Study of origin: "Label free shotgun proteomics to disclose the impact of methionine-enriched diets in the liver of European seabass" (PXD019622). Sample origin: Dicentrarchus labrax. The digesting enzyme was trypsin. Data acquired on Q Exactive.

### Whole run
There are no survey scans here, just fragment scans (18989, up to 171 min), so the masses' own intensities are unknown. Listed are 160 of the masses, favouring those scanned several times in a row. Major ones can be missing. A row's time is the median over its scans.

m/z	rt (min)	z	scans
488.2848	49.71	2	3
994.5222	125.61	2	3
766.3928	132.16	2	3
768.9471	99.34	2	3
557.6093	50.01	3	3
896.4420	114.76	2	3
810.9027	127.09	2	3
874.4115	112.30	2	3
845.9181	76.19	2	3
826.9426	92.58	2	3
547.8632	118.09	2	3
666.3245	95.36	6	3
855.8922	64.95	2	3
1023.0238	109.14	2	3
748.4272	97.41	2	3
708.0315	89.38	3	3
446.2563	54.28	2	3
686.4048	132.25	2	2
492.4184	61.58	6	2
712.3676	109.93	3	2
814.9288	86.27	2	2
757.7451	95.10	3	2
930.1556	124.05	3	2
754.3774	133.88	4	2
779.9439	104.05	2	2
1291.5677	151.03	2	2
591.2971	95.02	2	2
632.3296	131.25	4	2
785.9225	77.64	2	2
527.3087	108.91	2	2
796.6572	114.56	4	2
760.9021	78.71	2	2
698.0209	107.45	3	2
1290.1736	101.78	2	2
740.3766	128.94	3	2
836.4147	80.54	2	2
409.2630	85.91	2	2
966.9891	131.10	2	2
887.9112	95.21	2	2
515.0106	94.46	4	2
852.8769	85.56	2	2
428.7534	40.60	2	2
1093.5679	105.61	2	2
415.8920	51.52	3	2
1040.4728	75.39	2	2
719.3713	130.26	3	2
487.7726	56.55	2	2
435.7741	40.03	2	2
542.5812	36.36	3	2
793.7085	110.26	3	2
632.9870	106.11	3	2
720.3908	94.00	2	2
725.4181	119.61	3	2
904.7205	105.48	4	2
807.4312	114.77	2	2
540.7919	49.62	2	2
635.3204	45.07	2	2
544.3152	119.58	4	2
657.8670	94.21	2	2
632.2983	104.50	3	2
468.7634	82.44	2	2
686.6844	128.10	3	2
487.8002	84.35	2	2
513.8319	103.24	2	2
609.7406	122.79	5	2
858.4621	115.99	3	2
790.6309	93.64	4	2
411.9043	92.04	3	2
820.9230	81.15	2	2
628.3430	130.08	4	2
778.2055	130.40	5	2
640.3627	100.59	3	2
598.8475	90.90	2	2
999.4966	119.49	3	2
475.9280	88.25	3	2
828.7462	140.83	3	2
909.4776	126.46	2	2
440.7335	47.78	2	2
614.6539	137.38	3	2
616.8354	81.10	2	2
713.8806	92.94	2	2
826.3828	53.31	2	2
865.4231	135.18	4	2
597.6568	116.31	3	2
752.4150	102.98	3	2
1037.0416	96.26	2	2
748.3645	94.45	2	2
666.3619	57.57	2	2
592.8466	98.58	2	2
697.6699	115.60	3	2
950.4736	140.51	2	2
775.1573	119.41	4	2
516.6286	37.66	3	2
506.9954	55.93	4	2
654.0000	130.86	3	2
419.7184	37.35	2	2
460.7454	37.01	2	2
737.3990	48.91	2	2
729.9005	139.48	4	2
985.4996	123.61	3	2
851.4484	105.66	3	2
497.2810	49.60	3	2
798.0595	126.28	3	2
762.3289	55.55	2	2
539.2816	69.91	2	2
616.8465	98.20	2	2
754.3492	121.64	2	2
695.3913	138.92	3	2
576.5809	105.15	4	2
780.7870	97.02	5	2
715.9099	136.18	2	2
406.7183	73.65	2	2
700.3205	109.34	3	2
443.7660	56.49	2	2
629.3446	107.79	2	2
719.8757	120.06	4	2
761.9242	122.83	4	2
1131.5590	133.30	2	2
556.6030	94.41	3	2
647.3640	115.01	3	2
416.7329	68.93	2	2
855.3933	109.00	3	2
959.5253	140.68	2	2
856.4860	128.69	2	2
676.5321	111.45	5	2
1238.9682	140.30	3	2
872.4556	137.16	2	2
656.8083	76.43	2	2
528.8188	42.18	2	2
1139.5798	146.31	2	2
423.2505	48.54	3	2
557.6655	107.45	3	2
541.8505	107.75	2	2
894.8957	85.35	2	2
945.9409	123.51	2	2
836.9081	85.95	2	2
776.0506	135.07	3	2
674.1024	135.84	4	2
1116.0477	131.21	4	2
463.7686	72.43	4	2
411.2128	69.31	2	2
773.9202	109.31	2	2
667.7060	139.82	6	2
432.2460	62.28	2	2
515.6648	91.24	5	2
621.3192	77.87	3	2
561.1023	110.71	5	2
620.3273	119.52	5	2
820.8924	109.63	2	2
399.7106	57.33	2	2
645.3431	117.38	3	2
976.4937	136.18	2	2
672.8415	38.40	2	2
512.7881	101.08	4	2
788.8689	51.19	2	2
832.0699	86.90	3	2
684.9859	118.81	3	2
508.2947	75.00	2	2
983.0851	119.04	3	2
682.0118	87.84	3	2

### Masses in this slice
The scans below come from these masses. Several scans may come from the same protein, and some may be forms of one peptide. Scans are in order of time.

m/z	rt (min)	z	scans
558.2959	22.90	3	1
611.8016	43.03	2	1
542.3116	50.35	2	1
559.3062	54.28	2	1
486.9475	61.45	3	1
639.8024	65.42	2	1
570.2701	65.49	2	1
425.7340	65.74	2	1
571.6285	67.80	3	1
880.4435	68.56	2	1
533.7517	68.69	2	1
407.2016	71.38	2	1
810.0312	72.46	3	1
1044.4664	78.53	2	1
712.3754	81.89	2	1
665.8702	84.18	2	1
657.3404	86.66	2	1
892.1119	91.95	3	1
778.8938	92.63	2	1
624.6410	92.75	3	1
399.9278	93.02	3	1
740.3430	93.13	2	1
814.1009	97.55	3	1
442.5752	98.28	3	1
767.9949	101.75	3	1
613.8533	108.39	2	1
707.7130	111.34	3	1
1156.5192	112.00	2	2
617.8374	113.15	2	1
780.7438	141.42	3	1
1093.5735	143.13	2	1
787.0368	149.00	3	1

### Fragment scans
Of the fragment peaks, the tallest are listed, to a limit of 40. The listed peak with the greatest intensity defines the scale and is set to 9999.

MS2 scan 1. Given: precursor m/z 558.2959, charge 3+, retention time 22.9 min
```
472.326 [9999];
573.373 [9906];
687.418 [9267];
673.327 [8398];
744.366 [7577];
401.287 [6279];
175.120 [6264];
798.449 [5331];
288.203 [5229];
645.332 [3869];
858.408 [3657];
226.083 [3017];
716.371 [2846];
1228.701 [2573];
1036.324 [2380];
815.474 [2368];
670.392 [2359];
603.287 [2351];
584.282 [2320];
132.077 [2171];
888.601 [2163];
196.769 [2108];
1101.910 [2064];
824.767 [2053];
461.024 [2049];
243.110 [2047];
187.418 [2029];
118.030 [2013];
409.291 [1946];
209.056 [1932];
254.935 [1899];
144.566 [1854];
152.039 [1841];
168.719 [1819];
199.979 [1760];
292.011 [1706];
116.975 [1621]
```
Matches:
1) QRETSAANQNTALIR (confident)
Protein: 2-oxoadipate dehydrogenase complex component E1 (A0A8C4IHJ2)
Explained peaks: 175.120 y1; 288.203 y2; 401.287 y3; 472.326 y4; 573.373 y5; 687.418 y6; 815.474 y7; 673.327 b6; 744.366 b7; 858.408 b8; 670.392 y6-NH3; 798.449 y7-NH3; 584.282 b5-H2O; 645.332 a6; 716.371 a7; 243.110 int. NQ

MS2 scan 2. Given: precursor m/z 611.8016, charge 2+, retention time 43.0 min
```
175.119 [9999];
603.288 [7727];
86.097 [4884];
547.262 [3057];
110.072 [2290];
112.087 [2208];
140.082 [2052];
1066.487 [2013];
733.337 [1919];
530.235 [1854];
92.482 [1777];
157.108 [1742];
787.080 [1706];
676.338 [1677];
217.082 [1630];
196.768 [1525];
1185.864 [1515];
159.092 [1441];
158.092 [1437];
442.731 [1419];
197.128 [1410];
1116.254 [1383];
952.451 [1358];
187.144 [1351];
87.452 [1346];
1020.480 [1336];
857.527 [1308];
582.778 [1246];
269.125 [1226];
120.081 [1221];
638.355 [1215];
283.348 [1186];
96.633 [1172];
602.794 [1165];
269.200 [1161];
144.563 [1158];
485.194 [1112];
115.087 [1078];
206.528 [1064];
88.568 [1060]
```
Matches:
1) RNFEWVSER (confident)
Protein: PurE domain-containing protein (paics, A0A8C4F1X2)
Explained peaks: 175.119 y1; 676.338 y5; 952.451 y7; 1066.487 y8; 547.262 b4; 733.337 b5; 157.108 y1-H2O; 158.092 y1-NH3; 530.235 b4-NH3; 602.794 precursor-H2O++; 603.288 precursor-NH3++; 217.082 int. SE; 112.087 Imm-R-NH3; 120.081 Imm-F; 159.092 Imm-W

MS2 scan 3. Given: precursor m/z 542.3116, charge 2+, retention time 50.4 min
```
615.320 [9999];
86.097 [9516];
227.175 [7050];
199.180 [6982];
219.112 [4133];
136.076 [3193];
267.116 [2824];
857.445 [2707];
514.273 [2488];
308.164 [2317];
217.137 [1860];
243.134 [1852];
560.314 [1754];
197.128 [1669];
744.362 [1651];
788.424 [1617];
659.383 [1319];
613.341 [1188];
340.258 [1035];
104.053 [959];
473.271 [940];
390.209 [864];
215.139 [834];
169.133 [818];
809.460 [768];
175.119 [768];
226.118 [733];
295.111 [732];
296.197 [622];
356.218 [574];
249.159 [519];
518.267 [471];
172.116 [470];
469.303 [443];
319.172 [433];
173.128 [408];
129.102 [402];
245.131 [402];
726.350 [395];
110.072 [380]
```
Matches:
1) LLLEPQASGR (confident)
Protein: PurE domain-containing protein (paics, A0A8C4F1X2)
Explained peaks: 175.119 y1; 319.172 y3; 390.209 y4; 518.267 y5; 615.320 y6; 308.164 y6++; 744.362 y7; 857.445 y8; 227.175 b2; 340.258 b3; 469.303 b4; 726.350 y7-H2O; 199.180 a2; 215.139 int. LE-CO; 226.118 int. PQ; 243.134 int. LE; 356.218 int. LLE; 86.097 Imm-L/I

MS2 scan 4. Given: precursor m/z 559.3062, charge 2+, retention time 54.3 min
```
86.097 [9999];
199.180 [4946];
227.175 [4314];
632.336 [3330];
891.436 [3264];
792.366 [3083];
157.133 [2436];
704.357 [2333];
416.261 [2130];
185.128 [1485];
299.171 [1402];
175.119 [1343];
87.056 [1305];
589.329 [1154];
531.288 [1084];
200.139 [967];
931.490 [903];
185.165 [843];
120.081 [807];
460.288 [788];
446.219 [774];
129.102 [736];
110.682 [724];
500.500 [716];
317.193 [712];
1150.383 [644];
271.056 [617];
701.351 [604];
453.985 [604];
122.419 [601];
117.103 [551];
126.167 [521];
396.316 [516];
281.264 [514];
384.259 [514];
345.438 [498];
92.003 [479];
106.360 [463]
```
Matches:
1) LLVC(cam)TDVAAR (confident)
Protein: ATP-dependent RNA helicase (ddx1, A0A8C4F2C2)
Explained peaks: 175.119 y1; 317.193 y3; 416.261 y4; 531.288 y5; 632.336 y6; 792.366 y7; 891.436 y8; 446.219 y8++; 227.175 b2; 199.180 a2; 86.097 Imm-L/I

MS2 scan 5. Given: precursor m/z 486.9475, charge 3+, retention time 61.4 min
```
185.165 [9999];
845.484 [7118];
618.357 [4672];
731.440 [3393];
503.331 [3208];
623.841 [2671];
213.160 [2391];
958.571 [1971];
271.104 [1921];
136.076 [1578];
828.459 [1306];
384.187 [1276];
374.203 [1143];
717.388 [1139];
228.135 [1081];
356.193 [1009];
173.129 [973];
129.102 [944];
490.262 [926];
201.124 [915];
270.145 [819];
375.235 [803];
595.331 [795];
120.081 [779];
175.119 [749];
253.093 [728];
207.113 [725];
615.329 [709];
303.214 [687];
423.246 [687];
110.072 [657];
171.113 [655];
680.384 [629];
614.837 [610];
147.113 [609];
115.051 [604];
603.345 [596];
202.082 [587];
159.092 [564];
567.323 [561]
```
Matches:
1) VLGGSSLNLDSIRK (confident)
Protein: Thioredoxin reductase 1, cytoplasmic (LOC127358961, A0A8P4K6V0)
Explained peaks: 147.113 y1; 303.214 y2; 503.331 y4; 618.357 y5; 731.440 y6; 845.484 y7; 423.246 y7++; 958.571 y8; 595.331 y11++; 623.841 y12++; 680.384 y13++; 213.160 b2; 129.102 y1-H2O; 828.459 y7-NH3; 614.837 y12-H2O++; 615.329 y12-NH3++; 185.165 a2; 115.051 int. GG; 171.113 int. LG; 173.129 int. SL-CO; 201.124 int. SL; 202.082 int. GGS; 228.135 int. LN

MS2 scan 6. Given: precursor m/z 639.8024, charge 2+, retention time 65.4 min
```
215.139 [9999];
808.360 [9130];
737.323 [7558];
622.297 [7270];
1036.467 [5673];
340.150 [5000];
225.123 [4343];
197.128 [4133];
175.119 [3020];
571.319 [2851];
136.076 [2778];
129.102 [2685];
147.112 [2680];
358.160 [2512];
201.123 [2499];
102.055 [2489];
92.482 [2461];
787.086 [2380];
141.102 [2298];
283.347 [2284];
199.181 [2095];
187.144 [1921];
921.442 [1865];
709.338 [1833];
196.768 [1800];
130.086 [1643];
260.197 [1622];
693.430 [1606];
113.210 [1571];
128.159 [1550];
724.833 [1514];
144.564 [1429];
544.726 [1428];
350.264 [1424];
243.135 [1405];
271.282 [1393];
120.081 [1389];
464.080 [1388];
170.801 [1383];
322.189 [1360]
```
Matches:
1) ELDLADSC(cam)SIR (confident)
Protein: NADP-retinol dehydrogenase (rdh12, A0A8C4ESX3)
Explained peaks: 175.119 y1; 622.297 y5; 737.323 y6; 808.360 y7; 921.442 y8; 1036.467 y9; 243.135 b2; 358.160 b3; 225.123 b2-H2O; 340.150 b3-H2O; 102.055 a1; 215.139 a2; 201.123 int. SI

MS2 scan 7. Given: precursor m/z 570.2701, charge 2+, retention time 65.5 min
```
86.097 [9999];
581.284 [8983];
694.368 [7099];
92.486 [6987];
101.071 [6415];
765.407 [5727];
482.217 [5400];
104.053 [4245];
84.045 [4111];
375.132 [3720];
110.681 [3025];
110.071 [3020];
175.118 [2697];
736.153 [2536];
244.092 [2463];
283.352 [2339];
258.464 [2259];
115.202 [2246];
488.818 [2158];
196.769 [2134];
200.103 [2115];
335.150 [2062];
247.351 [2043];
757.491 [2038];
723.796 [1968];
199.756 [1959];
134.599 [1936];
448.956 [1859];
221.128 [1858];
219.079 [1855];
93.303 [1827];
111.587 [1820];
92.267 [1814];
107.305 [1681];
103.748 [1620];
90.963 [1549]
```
Matches:
1) MDQAIVFC(cam)R (confident)
Protein: ATP-dependent RNA helicase (ddx1, A0A8C4F2C2)
Explained peaks: 175.118 y1; 335.150 y2; 482.217 y3; 581.284 y4; 694.368 y5; 765.407 y6; 375.132 b3; 219.079 a2; 200.103 int. QA; 244.092 int. DQ; 84.045 Imm-Q-NH3; 86.097 Imm-L/I; 101.071 Imm-Q; 104.053 Imm-M

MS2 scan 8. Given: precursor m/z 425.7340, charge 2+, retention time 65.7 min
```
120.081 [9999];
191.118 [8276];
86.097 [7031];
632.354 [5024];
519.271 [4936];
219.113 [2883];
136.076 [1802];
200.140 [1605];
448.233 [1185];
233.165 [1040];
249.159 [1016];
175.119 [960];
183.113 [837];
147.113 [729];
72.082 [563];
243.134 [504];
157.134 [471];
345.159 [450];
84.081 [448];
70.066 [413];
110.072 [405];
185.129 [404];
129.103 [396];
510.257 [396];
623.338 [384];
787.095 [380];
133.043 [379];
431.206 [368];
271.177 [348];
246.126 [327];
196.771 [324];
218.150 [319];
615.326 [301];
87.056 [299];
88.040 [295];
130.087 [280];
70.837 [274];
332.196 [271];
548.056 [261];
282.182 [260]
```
Matches:
1) AFLAC(cam)LR (probable)
Protein: Constitutive coactivator of PPAR-gamma-like protein 2 (fam120c, A0A8P4GN28)
Explained peaks: 175.119 y1; 448.233 y3; 519.271 y4; 632.354 y5; 219.113 b2; 332.196 b3; 271.177 y2-NH3; 431.206 y3-NH3; 615.326 y5-NH3; 191.118 a2; 157.134 int. LA-CO; 185.129 int. LA; 345.159 int. LAC(cam); 86.097 Imm-L/I; 120.081 Imm-F; 133.043 Imm-C(cam)

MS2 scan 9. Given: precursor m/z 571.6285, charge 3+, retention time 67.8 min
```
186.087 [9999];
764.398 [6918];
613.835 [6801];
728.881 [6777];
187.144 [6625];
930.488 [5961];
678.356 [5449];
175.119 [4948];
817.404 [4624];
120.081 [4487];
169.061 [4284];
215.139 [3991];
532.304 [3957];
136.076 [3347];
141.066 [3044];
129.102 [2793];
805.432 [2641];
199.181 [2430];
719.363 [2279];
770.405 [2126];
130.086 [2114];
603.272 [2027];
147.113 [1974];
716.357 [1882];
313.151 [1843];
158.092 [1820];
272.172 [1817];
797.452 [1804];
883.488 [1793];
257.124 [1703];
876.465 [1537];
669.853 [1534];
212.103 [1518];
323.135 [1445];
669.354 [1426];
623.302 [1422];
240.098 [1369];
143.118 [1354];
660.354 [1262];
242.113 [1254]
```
Matches: none found

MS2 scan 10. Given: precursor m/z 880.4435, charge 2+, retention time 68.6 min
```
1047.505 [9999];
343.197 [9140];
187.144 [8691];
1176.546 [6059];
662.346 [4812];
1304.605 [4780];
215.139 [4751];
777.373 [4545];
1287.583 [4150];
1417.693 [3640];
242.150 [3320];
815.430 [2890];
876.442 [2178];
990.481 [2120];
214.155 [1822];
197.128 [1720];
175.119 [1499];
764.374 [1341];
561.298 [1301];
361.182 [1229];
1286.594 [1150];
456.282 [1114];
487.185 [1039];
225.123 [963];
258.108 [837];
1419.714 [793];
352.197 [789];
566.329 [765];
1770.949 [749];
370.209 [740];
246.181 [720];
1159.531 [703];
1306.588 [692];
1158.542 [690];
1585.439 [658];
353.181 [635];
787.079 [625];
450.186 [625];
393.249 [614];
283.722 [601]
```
Matches:
1) TIQIQEGNVDTSLGER (confident)
Protein: PDZ domain-containing protein (A0A8P4KK15)
Explained peaks: 175.119 y1; 361.182 y3; 561.298 y5; 662.346 y6; 777.373 y7; 876.442 y8; 990.481 y9; 1047.505 y10; 1176.546 y11; 1304.605 y12; 1417.693 y13; 215.139 b2; 343.197 b3; 456.282 b4; 1158.542 y11-H2O; 1159.531 y11-NH3; 1286.594 y12-H2O; 1287.583 y12-NH3; 764.374 y14-H2O++; 197.128 b2-H2O; 566.329 b5-H2O; 187.144 a2; 214.155 int. IQ-CO; 242.150 int. IQ; 258.108 int. QE; 370.209 int. QIQ

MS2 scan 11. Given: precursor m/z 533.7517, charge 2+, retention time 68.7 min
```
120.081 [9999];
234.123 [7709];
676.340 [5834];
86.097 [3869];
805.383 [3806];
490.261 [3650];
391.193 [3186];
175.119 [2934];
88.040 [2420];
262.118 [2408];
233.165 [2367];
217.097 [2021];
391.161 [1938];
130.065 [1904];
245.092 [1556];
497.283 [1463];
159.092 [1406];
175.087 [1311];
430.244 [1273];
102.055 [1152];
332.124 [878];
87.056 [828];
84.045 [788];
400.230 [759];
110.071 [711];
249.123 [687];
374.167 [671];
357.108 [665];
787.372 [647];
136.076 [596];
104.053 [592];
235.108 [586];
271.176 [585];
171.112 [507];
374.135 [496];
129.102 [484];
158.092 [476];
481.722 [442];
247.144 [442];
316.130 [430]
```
Against scan 2, this peptide measures about 156.10 Da lighter. Shared peaks include scan 2's y1 and y5. Moved by the same mass: scan 2's b4 to 391.161 (b3 here).
Matches:
1) NFEWVSER (confident)
Protein: PurE domain-containing protein (paics, A0A8C4F1X2)
Explained peaks: 175.119 y1; 391.193 y3; 490.261 y4; 676.340 y5; 805.383 y6; 262.118 b2; 391.161 b3; 158.092 y1-NH3; 374.167 y3-NH3; 787.372 y6-H2O; 245.092 b2-NH3; 374.135 b3-NH3; 87.056 a1; 234.123 a2; 316.130 int. EW; 84.045 Imm-E-H2O; 102.055 Imm-E; 120.081 Imm-F; 159.092 Imm-W

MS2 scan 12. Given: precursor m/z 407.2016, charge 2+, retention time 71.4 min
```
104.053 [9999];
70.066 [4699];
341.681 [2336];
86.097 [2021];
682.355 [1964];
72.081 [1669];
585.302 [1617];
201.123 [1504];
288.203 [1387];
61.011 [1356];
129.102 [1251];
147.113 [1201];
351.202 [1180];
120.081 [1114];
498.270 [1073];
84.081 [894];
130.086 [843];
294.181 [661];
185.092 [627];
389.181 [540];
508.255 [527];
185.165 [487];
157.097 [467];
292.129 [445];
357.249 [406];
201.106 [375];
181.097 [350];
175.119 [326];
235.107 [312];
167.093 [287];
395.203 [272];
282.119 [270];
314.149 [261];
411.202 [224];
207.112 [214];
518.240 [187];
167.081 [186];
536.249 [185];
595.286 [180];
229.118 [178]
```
Matches:
1) MPSFGFK (confident)
Protein: PDZ domain-containing protein (A0A8P4KK15)
Explained peaks: 147.113 y1; 294.181 y2; 351.202 y3; 498.270 y4; 585.302 y5; 682.355 y6; 341.681 y6++; 129.102 y1-H2O; 130.086 y1-NH3; 201.106 a2; 157.097 int. PS-CO; 167.081 int. PS-H2O; 185.092 int. PS; 207.112 int. SF-CO; 235.107 int. SF; 292.129 int. SFG; 389.181 int. PSFG; 536.249 int. PSFGF; 70.066 Imm-P; 84.081 Imm-K-NH3; 104.053 Imm-M; 120.081 Imm-F

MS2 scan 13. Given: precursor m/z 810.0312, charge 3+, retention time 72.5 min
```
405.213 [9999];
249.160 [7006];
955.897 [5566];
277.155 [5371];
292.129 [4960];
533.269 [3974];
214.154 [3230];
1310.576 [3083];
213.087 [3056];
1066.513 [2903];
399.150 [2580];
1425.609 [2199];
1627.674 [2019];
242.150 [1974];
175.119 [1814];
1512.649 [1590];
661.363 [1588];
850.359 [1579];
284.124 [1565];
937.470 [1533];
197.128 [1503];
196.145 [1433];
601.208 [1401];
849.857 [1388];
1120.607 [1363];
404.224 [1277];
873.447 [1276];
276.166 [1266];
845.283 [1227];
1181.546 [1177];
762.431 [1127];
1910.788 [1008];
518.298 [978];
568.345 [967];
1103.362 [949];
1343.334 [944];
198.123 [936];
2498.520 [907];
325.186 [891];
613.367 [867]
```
Matches:
1) IYQLPDADSDEDEEFKEQTR (confident)
Protein: Zgc:63587 (zgc:63587, A0A8P4GD40)
Explained peaks: 175.119 y1; 276.166 y2; 404.224 y3; 533.269 y4; 661.363 y5; 937.470 y7; 1066.513 y8; 1181.546 y9; 1310.576 y10; 1425.609 y11; 1512.649 y12; 1627.674 y13; 849.857 y14++; 1910.788 y16; 955.897 y16++; 277.155 b2; 405.213 b3; 518.298 b4; 249.160 a2; 213.087 int. PD; 214.154 int. QL-CO; 242.150 int. QL; 284.124 int. PDA; 292.129 int. YQ; 399.150 int. PDAD; 601.208 int. PDADSD; 850.359 y14++ iso1

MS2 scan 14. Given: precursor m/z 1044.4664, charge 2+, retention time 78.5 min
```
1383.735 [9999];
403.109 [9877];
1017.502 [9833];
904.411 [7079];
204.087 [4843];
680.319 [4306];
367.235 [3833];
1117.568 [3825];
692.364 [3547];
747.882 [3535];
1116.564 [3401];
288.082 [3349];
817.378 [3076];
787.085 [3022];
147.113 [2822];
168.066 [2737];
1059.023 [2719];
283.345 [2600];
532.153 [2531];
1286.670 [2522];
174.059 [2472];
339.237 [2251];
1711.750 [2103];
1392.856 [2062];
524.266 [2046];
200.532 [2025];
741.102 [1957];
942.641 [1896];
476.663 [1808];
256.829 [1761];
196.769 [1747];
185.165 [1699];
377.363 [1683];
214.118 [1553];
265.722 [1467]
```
Matches:
1) (ac)-MDDGDEPGLVLSHNTSSGSK (probable)
Protein: RING-box protein 2 (rnf7, A0A8C4GGR5)
Explained peaks: 147.113 y1; 680.319 y7; 817.378 y8; 904.411 y9; 1017.502 y10; 1116.564 y11; 1286.670 y13; 1383.735 y14; 692.364 y14++; 174.059 b1; 747.882 y15-H2O++; 288.082 int. DDG; 367.235 int. PGLV; 403.109 int. DDGD; 1117.568 y11 iso1

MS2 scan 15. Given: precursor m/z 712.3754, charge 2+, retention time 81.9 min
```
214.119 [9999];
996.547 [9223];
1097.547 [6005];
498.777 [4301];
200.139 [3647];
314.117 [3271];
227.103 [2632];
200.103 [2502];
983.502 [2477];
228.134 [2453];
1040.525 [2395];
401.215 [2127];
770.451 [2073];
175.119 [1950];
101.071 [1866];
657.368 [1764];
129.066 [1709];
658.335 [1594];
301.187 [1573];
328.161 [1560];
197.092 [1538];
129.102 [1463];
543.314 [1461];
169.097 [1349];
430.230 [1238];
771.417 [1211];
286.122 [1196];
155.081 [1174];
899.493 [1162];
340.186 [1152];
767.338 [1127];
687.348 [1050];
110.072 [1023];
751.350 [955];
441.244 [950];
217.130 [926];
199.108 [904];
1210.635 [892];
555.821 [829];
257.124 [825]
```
Matches:
1) VNIGGPDIDIEGPK (confident)
Protein: PDZ domain-containing protein (A0A8P4KK15)
Explained peaks: 301.187 y3; 430.230 y4; 543.314 y5; 658.335 y6; 983.502 y9; 1040.525 y10; 1097.547 y11; 1210.635 y12; 214.119 b2; 441.244 b5; 129.102 y1-H2O; 197.092 b2-NH3; 228.134 int. IGG

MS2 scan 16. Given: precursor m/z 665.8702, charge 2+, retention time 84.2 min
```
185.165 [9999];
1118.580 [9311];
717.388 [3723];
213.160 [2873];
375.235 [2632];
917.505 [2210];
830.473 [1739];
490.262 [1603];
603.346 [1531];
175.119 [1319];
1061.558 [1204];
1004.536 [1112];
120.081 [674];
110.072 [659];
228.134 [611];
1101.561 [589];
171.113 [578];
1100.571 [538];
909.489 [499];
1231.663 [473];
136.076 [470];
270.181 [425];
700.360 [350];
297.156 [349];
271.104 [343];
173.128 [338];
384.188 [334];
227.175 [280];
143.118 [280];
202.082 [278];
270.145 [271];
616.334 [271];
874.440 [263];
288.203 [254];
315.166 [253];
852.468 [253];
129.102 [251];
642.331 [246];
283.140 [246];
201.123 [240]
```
Against scan 5, the neutral mass is about 128.09 Da lighter. The peaks in common include that scan's b2. Moved by the same mass: scan 5's y2 to 175.119 (y1 here), y4 to 375.235 (y3 here), y5 to 490.262 (y4 here), y6 to 603.346 (y5 here), y7 to 717.388 (y6 here).
Matches:
1) VLGGSSLNLDSIR (confident)
Protein: Thioredoxin reductase 1, cytoplasmic (LOC127358961, A0A8P4K6V0)
Explained peaks: 175.119 y1; 288.203 y2; 375.235 y3; 490.262 y4; 603.346 y5; 717.388 y6; 830.473 y7; 917.505 y8; 1004.536 y9; 1061.558 y10; 1118.580 y11; 1231.663 y12; 616.334 y12++; 213.160 b2; 270.181 b3; 700.360 y6-NH3; 1100.571 y11-H2O; 1101.561 y11-NH3; 185.165 a2; 143.118 int. LG-CO; 171.113 int. LG; 173.128 int. SL-CO; 201.123 int. SL; 202.082 int. GGS; 228.134 int. LN; 297.156 int. SLN-H2O; 315.166 int. SLN

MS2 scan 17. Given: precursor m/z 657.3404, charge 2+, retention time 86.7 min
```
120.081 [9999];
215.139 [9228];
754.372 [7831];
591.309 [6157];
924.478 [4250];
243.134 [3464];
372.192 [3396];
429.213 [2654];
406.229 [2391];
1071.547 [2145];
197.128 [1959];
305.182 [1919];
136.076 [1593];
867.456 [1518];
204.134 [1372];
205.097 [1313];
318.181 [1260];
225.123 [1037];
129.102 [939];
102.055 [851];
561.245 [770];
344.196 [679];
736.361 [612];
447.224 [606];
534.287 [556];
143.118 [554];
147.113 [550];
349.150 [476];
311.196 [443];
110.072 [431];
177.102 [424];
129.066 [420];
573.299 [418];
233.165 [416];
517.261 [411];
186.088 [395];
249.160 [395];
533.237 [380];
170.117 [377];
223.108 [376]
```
Matches:
1) ELFGLYGQTTGK (confident)
Protein: small monomeric GTPase (sar1b, A0A8P4GLV9)
Explained peaks: 147.113 y1; 204.134 y2; 305.182 y3; 406.229 y4; 534.287 y5; 591.309 y6; 754.372 y7; 867.456 y8; 924.478 y9; 1071.547 y10; 243.134 b2; 447.224 b4; 129.102 y1-H2O; 517.261 y5-NH3; 573.299 y6-H2O; 736.361 y7-H2O; 225.123 b2-H2O; 372.192 b3-H2O; 429.213 b4-H2O; 102.055 a1; 215.139 a2; 177.102 int. FG-CO; 186.088 int. GQ; 205.097 int. FG; 318.181 int. LFG; 349.150 int. YGQ; 120.081 Imm-F; 136.076 Imm-Y

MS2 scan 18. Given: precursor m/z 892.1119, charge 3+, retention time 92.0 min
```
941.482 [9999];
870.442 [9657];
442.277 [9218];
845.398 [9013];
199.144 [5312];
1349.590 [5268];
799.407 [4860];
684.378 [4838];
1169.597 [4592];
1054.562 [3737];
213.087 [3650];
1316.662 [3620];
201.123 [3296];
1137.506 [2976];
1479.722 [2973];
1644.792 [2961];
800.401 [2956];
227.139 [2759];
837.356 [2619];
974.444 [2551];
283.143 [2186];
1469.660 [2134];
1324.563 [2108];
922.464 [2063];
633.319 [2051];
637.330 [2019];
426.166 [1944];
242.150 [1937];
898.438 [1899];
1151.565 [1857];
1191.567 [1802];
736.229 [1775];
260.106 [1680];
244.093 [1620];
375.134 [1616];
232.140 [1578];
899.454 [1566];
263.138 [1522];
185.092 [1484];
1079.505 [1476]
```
Matches:
1) SSGPAAANKNPTVYFDIAADNQPLGR (probable)
Protein: Peptidyl-prolyl cis-trans isomerase (LOC127373105, A0A8C4HRW5)
Explained peaks: 232.140 y2; 442.277 y4; 684.378 y6; 799.407 y7; 870.442 y8; 941.482 y9; 1054.562 y10; 1169.597 y11; 1316.662 y12; 1479.722 y13; 898.438 b10; 1079.505 b12-NH3; 201.123 int. TV; 263.138 int. VY; 426.166 int. YFD

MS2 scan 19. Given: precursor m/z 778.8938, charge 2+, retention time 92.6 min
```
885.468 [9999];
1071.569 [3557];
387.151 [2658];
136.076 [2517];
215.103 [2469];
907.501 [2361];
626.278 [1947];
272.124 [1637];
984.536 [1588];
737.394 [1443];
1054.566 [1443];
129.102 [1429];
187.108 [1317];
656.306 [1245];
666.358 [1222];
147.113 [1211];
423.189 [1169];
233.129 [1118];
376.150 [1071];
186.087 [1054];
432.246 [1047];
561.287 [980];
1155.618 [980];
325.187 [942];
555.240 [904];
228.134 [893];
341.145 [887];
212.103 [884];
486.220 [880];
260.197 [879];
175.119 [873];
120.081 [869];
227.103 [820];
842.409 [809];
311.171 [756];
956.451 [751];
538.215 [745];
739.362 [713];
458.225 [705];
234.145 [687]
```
Matches:
1) GDVDVSVPNIEGDIK (confident)
Protein: PDZ domain-containing protein (A0A8P4KK15)
Explained peaks: 147.113 y1; 260.197 y2; 432.246 y4; 561.287 y5; 885.468 y8; 984.536 y9; 1071.569 y10; 272.124 b3; 387.151 b4; 486.220 b5; 129.102 y1-H2O; 555.240 b6-H2O; 458.225 a5; 187.108 int. VS; 212.103 int. PN; 215.103 int. DV; 228.134 int. NI; 311.171 int. VPN; 325.187 int. PNI; 626.278 int. PNIEGD

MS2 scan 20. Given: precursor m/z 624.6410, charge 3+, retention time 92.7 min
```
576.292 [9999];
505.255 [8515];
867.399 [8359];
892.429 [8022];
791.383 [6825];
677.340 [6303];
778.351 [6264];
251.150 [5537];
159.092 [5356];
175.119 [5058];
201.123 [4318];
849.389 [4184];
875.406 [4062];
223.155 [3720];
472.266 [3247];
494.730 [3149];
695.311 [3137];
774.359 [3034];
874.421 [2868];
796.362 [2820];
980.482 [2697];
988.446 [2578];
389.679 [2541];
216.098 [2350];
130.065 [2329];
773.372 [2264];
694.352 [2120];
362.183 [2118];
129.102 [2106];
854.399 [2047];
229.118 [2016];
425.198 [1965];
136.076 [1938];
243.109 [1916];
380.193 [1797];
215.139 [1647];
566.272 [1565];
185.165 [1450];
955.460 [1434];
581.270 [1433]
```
Matches:
1) HLEWETAITNTAGC(cam)LR (likely)
2) HLEWETALTNTAGC(cam)LR (unlikely)
These differ only by I and L, which have the same mass.
Protein: Catenin (cadherin-associated protein), delta 1 (A0A8C4H626)
Explained peaks, taking the likeliest candidate: 175.119 y1; 505.255 y4; 576.292 y5; 677.340 y6; 791.383 y7; 892.429 y8; 251.150 b2; 380.193 b3; 566.272 b4; 695.311 b5; 796.362 b6; 867.399 b7; 980.482 b8; 773.372 y7-H2O; 774.359 y7-NH3; 874.421 y8-H2O; 875.406 y8-NH3; 362.183 b3-H2O; 778.351 b6-H2O; 389.679 b6-H2O++; 425.198 b7-H2O++; 223.155 a2; 215.139 int. IT; 216.098 int. TN; 159.092 Imm-W

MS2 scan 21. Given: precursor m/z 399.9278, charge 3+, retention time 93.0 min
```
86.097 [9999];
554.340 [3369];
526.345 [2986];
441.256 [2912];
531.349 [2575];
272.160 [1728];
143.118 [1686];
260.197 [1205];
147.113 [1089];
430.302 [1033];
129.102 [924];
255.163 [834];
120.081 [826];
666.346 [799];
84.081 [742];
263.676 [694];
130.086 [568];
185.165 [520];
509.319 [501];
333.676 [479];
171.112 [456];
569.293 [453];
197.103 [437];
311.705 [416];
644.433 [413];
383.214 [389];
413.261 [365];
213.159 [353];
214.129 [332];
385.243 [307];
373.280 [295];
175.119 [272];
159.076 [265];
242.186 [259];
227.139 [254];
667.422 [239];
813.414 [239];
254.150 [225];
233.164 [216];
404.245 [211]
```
Matches:
1) GRLNLLTGLLK (confident)
Protein: 2-oxoadipate dehydrogenase complex component E1 (A0A8C4IHJ2)
Explained peaks: 147.113 y1; 260.197 y2; 373.280 y3; 430.302 y4; 531.349 y5; 644.433 y6; 214.129 b2; 441.256 b4; 554.340 b5; 667.422 b6; 129.102 y1-H2O; 130.086 y1-NH3; 242.186 y2-H2O; 197.103 b2-NH3; 404.245 b8-H2O++; 413.261 a4; 526.345 a5; 143.118 int. GL-CO; 159.076 int. TG; 171.112 int. GL; 254.150 int. LTG-H2O; 272.160 int. LTG; 385.243 int. LLTG; 84.081 Imm-K-NH3; 86.097 Imm-L/I

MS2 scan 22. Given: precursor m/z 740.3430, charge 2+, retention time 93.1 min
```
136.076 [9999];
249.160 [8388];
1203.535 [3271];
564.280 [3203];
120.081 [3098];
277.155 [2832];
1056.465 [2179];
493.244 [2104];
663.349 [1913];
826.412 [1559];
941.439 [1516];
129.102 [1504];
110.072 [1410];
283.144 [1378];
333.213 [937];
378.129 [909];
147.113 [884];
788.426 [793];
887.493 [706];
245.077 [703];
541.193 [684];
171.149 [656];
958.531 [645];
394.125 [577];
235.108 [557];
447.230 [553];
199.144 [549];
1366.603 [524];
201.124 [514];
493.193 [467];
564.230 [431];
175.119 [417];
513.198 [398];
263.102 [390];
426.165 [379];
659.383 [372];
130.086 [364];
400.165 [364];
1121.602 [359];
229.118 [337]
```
Matches:
1) IYFDDYVAC(cam)SVK (confident)
Protein: Grancalcin (gca, A0A8P4KTW0)
Explained peaks: 147.113 y1; 333.213 y3; 493.244 y4; 564.280 y5; 663.349 y6; 826.412 y7; 941.439 y8; 1056.465 y9; 1203.535 y10; 1366.603 y11; 277.155 b2; 129.102 y1-H2O; 130.086 y1-NH3; 249.160 a2; 235.108 int. FD-CO; 263.102 int. FD; 378.129 int. FDD; 394.125 int. DDY; 426.165 int. YFD; 493.193 int. DDYV; 541.193 int. YFDD; 120.081 Imm-F; 136.076 Imm-Y

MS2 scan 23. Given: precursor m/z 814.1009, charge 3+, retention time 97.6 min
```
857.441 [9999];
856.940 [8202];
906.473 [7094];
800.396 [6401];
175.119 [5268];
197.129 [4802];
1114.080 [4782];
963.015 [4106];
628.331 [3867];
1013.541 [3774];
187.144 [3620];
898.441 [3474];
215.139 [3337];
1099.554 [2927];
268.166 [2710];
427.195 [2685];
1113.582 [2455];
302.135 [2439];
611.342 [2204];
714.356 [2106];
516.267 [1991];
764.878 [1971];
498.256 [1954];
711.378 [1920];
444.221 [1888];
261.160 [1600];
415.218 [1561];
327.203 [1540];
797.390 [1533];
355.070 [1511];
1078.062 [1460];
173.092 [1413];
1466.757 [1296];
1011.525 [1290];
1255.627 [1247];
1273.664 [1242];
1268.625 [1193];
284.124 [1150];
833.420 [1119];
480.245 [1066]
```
Matches:
1) LTAETLVIATGDRPQYPGIPGDR (confident)
Protein: Thioredoxin reductase 1, cytoplasmic (LOC127358961, A0A8P4K6V0)
Explained peaks: 175.119 y1; 444.221 y4; 711.378 y7; 1099.554 y10; 628.331 y11++; 714.356 y13++; 764.878 y14++; 800.396 y15++; 856.940 y16++; 906.473 y17++; 963.015 y18++; 1013.541 y19++; 1078.062 y20++; 1113.582 y21++; 215.139 b2; 415.218 b4; 516.267 b5; 427.195 y4-NH3; 197.129 b2-H2O; 268.166 b3-H2O; 498.256 b5-H2O; 611.342 b6-H2O; 187.144 a2; 173.092 int. TA; 284.124 int. TAE-H2O; 302.135 int. TAE; 857.441 y16++ iso1; 1114.080 y21++ iso1

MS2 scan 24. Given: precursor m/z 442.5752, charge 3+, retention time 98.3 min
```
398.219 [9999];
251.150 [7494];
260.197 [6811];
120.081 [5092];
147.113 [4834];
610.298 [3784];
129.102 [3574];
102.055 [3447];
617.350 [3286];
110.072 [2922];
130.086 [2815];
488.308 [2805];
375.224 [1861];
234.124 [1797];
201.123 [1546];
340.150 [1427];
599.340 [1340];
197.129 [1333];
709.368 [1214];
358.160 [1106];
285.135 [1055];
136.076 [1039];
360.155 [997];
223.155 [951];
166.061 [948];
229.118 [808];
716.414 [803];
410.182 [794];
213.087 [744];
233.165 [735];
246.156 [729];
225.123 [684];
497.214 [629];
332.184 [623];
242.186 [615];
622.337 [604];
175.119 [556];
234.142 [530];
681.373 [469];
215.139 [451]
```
Matches:
1) LHFPDVELDIK (confident)
Protein: PDZ domain-containing protein (A0A8P4KK15)
Explained peaks: 147.113 y1; 260.197 y2; 375.224 y3; 488.308 y4; 617.350 y5; 716.414 y6; 251.150 b2; 398.219 b3; 610.298 b5; 709.368 b6; 129.102 y1-H2O; 130.086 y1-NH3; 242.186 y2-H2O; 599.340 y5-H2O; 223.155 a2; 681.373 a6; 201.123 int. VE-CO; 213.087 int. PD; 229.118 int. VE; 285.135 int. HF; 340.150 int. ELD-H2O; 358.160 int. ELD; 360.155 int. FPD; 497.214 int. HFPD; 102.055 Imm-E; 110.072 Imm-H; 120.081 Imm-F

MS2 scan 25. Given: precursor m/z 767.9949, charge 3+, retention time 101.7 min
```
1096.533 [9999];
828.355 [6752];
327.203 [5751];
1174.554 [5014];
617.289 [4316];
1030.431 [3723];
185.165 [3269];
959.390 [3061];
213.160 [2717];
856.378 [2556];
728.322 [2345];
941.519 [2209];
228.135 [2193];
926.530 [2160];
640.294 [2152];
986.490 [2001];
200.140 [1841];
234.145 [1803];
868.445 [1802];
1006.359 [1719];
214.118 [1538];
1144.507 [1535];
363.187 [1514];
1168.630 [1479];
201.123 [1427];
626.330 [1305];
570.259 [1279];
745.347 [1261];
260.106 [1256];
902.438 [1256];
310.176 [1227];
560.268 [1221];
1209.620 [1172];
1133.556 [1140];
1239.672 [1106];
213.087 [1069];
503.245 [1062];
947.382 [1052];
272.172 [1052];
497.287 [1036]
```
Matches:
1) IDC(cam)DNMEQYFIQQGGGPDSK (probable)
Protein: ATP-dependent RNA helicase (ddx1, A0A8C4F2C2)
Explained peaks: 234.145 y2; 503.245 y5; 560.268 y6; 617.289 y7; 745.347 y8; 986.490 y10; 1133.556 y11; 1006.359 b8; 728.322 y8-NH3; 856.378 y9-NH3; 201.123 a2
Looks chimeric with: FVIHEFEGTGGVAMGMYNTDK, charge 3, m/z 768.36; its peaks: 363.187 y3; 497.287 b4; 626.330 b5; 640.294 y5; 828.355 y7; 902.438 b7; 959.390 y8; 1030.431 y9; 1174.554 b11

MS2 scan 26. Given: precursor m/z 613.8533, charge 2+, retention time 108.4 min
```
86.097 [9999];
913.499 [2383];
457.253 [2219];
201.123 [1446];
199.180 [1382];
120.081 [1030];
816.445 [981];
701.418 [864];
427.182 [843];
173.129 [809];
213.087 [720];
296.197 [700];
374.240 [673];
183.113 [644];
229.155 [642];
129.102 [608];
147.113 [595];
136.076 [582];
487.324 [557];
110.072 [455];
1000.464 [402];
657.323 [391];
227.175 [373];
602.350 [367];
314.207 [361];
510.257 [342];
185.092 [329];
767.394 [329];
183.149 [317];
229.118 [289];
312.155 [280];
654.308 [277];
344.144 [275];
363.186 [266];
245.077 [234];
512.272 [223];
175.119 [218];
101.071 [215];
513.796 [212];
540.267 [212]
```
Matches:
1) ISLPDVDINLK (confident)
Protein: PDZ domain-containing protein (A0A8P4KK15)
Explained peaks: 147.113 y1; 374.240 y3; 487.324 y4; 602.350 y5; 701.418 y6; 816.445 y7; 913.499 y8; 457.253 y8++; 513.796 y9++; 201.123 b2; 314.207 b3; 129.102 y1-H2O; 183.113 b2-H2O; 296.197 b3-H2O; 173.129 a2; 185.092 int. PD-CO; 213.087 int. PD; 229.118 int. DI; 312.155 int. PDV; 427.182 int. PDVD; 540.267 int. PDVDI; 654.308 int. PDVDIN; 86.097 Imm-L/I
Looks chimeric with: LLDEVFFSEK, charge 2, m/z 613.82; its peaks: 227.175 b2; 363.186 y3; 510.257 y4; 657.323 y5; 1000.464 y8

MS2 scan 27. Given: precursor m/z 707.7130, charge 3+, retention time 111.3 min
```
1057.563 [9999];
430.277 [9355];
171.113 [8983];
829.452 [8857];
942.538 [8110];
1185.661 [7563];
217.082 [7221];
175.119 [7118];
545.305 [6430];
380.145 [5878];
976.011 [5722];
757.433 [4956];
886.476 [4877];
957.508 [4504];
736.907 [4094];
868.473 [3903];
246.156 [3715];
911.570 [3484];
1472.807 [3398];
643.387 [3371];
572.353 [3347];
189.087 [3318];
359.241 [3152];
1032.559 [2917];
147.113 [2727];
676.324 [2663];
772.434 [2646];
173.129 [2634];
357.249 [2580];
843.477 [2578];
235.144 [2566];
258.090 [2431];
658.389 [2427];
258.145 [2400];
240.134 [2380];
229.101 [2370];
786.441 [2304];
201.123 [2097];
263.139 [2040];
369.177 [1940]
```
Matches:
1) AVSEYVSSIKDLGNLDAIAR (confident)
Protein: Constitutive coactivator of PPAR-gamma-like protein 2 (fam120c, A0A8P4GN28)
Explained peaks: 175.119 y1; 246.156 y2; 359.241 y3; 430.277 y4; 545.305 y5; 658.389 y6; 772.434 y7; 829.452 y8; 942.538 y9; 1057.563 y10; 1185.661 y11; 1472.807 y14; 736.907 y14++; 786.441 y15++; 976.011 y18++; 171.113 b2; 258.145 b3; 240.134 b3-H2O; 369.177 b4-H2O; 173.129 int. SI-CO; 189.087 int. SE-CO; 201.123 int. SI; 217.082 int. SE; 235.144 int. YV-CO; 263.139 int. YV; 380.145 int. SEY

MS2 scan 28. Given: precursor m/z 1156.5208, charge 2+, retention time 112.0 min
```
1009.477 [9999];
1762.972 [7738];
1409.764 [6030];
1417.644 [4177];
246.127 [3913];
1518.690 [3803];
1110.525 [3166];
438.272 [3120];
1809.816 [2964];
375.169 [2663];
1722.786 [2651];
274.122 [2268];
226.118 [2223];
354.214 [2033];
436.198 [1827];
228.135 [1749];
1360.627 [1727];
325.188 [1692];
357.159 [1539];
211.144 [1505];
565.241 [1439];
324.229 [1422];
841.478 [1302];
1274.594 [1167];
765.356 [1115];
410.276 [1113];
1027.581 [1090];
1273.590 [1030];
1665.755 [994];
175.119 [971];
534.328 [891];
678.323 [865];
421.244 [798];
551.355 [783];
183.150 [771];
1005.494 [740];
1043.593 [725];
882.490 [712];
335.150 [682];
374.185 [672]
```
Matches:
1) C(cam)LTQSGFTGSYTPFSLETC(cam)R (confident)
Protein: Grancalcin (gca, A0A8P4KTW0)
Explained peaks: 175.119 y1; 335.150 y2; 436.198 y3; 565.241 y4; 678.323 y5; 765.356 y6; 1009.477 y8; 1110.525 y9; 1273.590 y10; 1360.627 y11; 1417.644 y12; 1518.690 y13; 1665.755 y14; 1722.786 y15; 1809.816 y16; 274.122 b2; 375.169 b3; 357.159 b3-H2O; 246.127 a2; 1274.594 y10 iso1

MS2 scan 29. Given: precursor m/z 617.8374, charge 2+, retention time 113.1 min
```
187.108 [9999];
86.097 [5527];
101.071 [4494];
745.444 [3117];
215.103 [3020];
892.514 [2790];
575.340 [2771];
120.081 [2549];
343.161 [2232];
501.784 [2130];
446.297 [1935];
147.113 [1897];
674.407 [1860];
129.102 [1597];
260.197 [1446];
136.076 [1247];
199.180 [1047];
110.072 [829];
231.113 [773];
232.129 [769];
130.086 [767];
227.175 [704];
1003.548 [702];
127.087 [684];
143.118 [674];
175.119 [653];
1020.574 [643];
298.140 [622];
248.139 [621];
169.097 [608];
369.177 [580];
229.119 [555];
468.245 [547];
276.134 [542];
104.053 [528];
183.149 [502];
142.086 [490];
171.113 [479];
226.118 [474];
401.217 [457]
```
Matches:
1) DVQFAVESVLK (confident)
Protein: acylaminoacyl-peptidase (A0A8C4H3D3)
Explained peaks: 147.113 y1; 260.197 y2; 446.297 y4; 575.340 y5; 674.407 y6; 745.444 y7; 892.514 y8; 1020.574 y9; 215.103 b2; 343.161 b3; 129.102 y1-H2O; 130.086 y1-NH3; 1003.548 y9-NH3; 501.784 y9-H2O++; 187.108 a2; 143.118 int. AV-CO; 171.113 int. AV; 229.119 int. VE; 248.139 int. QF-CO; 276.134 int. QF; 86.097 Imm-L/I; 101.071 Imm-Q; 120.081 Imm-F

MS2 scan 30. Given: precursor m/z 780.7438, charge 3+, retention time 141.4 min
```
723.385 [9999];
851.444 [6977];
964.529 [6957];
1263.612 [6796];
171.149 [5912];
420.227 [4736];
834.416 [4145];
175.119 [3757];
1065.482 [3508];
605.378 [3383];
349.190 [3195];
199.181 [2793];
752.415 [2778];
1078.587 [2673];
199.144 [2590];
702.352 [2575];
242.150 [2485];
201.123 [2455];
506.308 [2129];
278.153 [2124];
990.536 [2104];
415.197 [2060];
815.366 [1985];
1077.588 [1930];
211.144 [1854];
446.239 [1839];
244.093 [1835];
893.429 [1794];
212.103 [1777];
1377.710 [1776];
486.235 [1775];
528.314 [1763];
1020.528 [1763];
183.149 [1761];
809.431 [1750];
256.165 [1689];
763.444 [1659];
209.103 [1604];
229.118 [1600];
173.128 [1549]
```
Matches:
1) VVGLHVM(ox)GPNAGDILQGFVAAMK (confident)
Protein: Thioredoxin reductase 1, cytoplasmic (LOC127358961, A0A8P4K6V0)
Explained peaks: 278.153 y2; 349.190 y3; 420.227 y4; 723.385 y7; 851.444 y8; 964.529 y9; 199.144 b2; 256.165 b3; 506.308 b5; 605.378 b6; 752.415 b7; 809.431 b8; 1020.528 b10; 1263.612 b13; 834.416 y8-NH3; 171.149 a2; 201.123 int. DI-CO; 212.103 int. PN; 229.118 int. DI; 242.150 int. LQ; 244.093 int. AGD; 446.239 int. LQGF

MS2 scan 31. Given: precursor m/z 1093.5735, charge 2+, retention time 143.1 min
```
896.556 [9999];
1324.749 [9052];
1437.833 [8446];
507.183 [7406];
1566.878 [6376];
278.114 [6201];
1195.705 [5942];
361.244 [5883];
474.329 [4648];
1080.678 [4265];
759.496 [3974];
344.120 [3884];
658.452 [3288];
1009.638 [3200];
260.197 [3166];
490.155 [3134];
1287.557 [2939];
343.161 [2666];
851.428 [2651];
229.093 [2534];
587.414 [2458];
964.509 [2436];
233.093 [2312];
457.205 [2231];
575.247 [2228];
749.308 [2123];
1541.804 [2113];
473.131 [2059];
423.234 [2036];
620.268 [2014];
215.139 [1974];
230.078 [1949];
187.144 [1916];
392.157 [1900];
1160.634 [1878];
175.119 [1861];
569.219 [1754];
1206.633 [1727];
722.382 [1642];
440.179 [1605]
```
Matches:
1) YNNDLELEDAIHTAILTLK (confident)
Protein: Proteasome subunit alpha type-2 (psma2a, A0A8C4DM83)
Explained peaks: 260.197 y2; 361.244 y3; 474.329 y4; 587.414 y5; 658.452 y6; 759.496 y7; 896.556 y8; 1009.638 y9; 1080.678 y10; 1195.705 y11; 1324.749 y12; 1437.833 y13; 1566.878 y14; 278.114 b2; 392.157 b3; 507.183 b4; 620.268 b5; 749.308 b6; 490.155 b4-NH3; 187.144 int. LT-CO; 215.139 int. LT; 229.093 int. NN; 230.078 int. ND; 343.161 int. NDL; 344.120 int. NND; 423.234 int. AIHT; 457.205 int. NNDL

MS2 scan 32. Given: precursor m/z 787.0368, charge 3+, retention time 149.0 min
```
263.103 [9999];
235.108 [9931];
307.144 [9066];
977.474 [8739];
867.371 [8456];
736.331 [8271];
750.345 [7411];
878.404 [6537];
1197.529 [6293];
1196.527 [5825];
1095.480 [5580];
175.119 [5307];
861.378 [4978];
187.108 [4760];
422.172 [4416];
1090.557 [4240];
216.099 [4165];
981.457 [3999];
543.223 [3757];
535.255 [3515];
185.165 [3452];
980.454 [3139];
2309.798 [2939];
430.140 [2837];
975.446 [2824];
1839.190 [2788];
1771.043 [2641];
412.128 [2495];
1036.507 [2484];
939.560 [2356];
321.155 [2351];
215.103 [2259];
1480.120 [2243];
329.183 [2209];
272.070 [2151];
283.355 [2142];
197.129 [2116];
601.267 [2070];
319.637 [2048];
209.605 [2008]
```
Matches:
1) EC(cam)TGLVDSLMYIVQSQIDC(cam)K (probable)
Protein: Catenin (cadherin-associated protein), delta 1 (A0A8C4H626)
Explained peaks: 307.144 y2; 422.172 y3; 535.255 y4; 750.345 y6; 878.404 y7; 977.474 y8; 1090.557 y9; 975.446 b9; 861.378 y7-NH3; 272.070 b2-H2O; 430.140 b4-H2O; 543.223 b5-H2O; 329.183 int. SQI

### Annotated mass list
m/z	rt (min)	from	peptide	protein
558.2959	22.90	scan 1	QRETSAANQNTALIR	2-oxoadipate dehydrogenase complex component E1 (A0A8C4IHJ2)
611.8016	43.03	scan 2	RNFEWVSER	paics
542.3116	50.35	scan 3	LLLEPQASGR	paics
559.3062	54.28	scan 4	LLVC(cam)TDVAAR	ddx1
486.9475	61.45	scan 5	VLGGSSLNLDSIRK	Thioredoxin reductase 1, cytoplasmic (A0A8P4K6V0)
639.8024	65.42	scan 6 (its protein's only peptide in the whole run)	ELDLADSC(cam)SIR	rdh12 (rests on one peptide)
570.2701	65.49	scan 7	MDQAIVFC(cam)R	ddx1
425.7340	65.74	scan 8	AFLAC(cam)LR	fam120c
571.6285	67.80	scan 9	not assigned	-
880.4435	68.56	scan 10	TIQIQEGNVDTSLGER	PDZ domain-containing protein (A0A8P4KK15)
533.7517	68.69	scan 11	NFEWVSER	paics
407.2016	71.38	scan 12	MPSFGFK	PDZ domain-containing protein (A0A8P4KK15)
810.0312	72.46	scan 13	IYQLPDADSDEDEEFKEQTR	Zgc:63587 (A0A8P4GD40)
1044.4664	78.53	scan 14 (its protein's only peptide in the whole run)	(ac)-MDDGDEPGLVLSHNTSSGSK	rnf7 (rests on one peptide)
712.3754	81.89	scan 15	VNIGGPDIDIEGPK	PDZ domain-containing protein (A0A8P4KK15)
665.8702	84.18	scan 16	VLGGSSLNLDSIR	Thioredoxin reductase 1, cytoplasmic (A0A8P4K6V0)
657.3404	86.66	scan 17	ELFGLYGQTTGK	sar1b
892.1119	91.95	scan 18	SSGPAAANKNPTVYFDIAADNQPLGR	Peptidyl-prolyl cis-trans isomerase (A0A8C4HRW5)
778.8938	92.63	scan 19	GDVDVSVPNIEGDIK	PDZ domain-containing protein (A0A8P4KK15)
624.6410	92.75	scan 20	HLEWETAITNTAGC(cam)LR (I or L uncertain)	Catenin (cadherin-associated protein), delta 1 (A0A8C4H626)
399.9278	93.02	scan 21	GRLNLLTGLLK	2-oxoadipate dehydrogenase complex component E1 (A0A8C4IHJ2)
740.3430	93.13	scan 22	IYFDDYVAC(cam)SVK	gca
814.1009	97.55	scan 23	LTAETLVIATGDRPQYPGIPGDR	Thioredoxin reductase 1, cytoplasmic (A0A8P4K6V0)
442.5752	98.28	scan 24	LHFPDVELDIK	PDZ domain-containing protein (A0A8P4KK15)
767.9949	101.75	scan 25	IDC(cam)DNMEQYFIQQGGGPDSK	ddx1
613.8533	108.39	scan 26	ISLPDVDINLK	PDZ domain-containing protein (A0A8P4KK15)
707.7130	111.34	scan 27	AVSEYVSSIKDLGNLDAIAR	fam120c
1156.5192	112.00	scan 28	C(cam)LTQSGFTGSYTPFSLETC(cam)R	gca
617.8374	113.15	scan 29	DVQFAVESVLK	acylaminoacyl-peptidase (A0A8C4H3D3)
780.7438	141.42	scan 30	VVGLHVM(ox)GPNAGDILQGFVAAMK	Thioredoxin reductase 1, cytoplasmic (A0A8P4K6V0)
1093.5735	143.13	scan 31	YNNDLELEDAIHTAILTLK	psma2a
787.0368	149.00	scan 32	EC(cam)TGLVDSLMYIVQSQIDC(cam)K	Catenin (cadherin-associated protein), delta 1 (A0A8C4H626)

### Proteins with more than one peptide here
- Scans 1 and 21: 2 peptides of 2-oxoadipate dehydrogenase complex component E1 (A0A8C4IHJ2). These scans cover residues 232-242 and 826-840 of its 925 residues.
- Scans 2, 3 and 11: 3 peptides of PurE domain-containing protein (paics, A0A8C4F1X2). These scans cover residues 847-855 and 858-867 of its 1025 residues.
- Scans 4, 7 and 25: 3 peptides of ATP-dependent RNA helicase (ddx1, A0A8C4F2C2). These scans cover residues 506-514, 517-536 and 568-577 of its 740 residues.
- Scans 5, 16, 23 and 30: 4 peptides of Thioredoxin reductase 1, cytoplasmic (LOC127358961, A0A8P4K6V0). These scans cover residues 64-77, 161-183 and 459-481 of its 522 residues.
- Scans 8 and 27: 2 peptides of Constitutive coactivator of PPAR-gamma-like protein 2 (fam120c, A0A8P4GN28). These scans cover residues 299-318 and 670-676 of its 1040 residues.
- Scans 10, 12, 15, 19, 24 and 26: 6 peptides of PDZ domain-containing protein (A0A8P4KK15). These scans cover residues 350-365, 971-984, 3480-3494, 3521-3527, 3644-3654 and 6177-6187 of its 6551 residues.
- Scans 20 and 32: 2 peptides of Catenin (cadherin-associated protein), delta 1 (A0A8C4H626). These scans cover residues 516-531 and 546-565 of its 934 residues.
- Scans 22 and 28: 2 peptides of Grancalcin (gca, A0A8P4KTW0). These scans cover residues 105-124 and 202-213 of its 246 residues.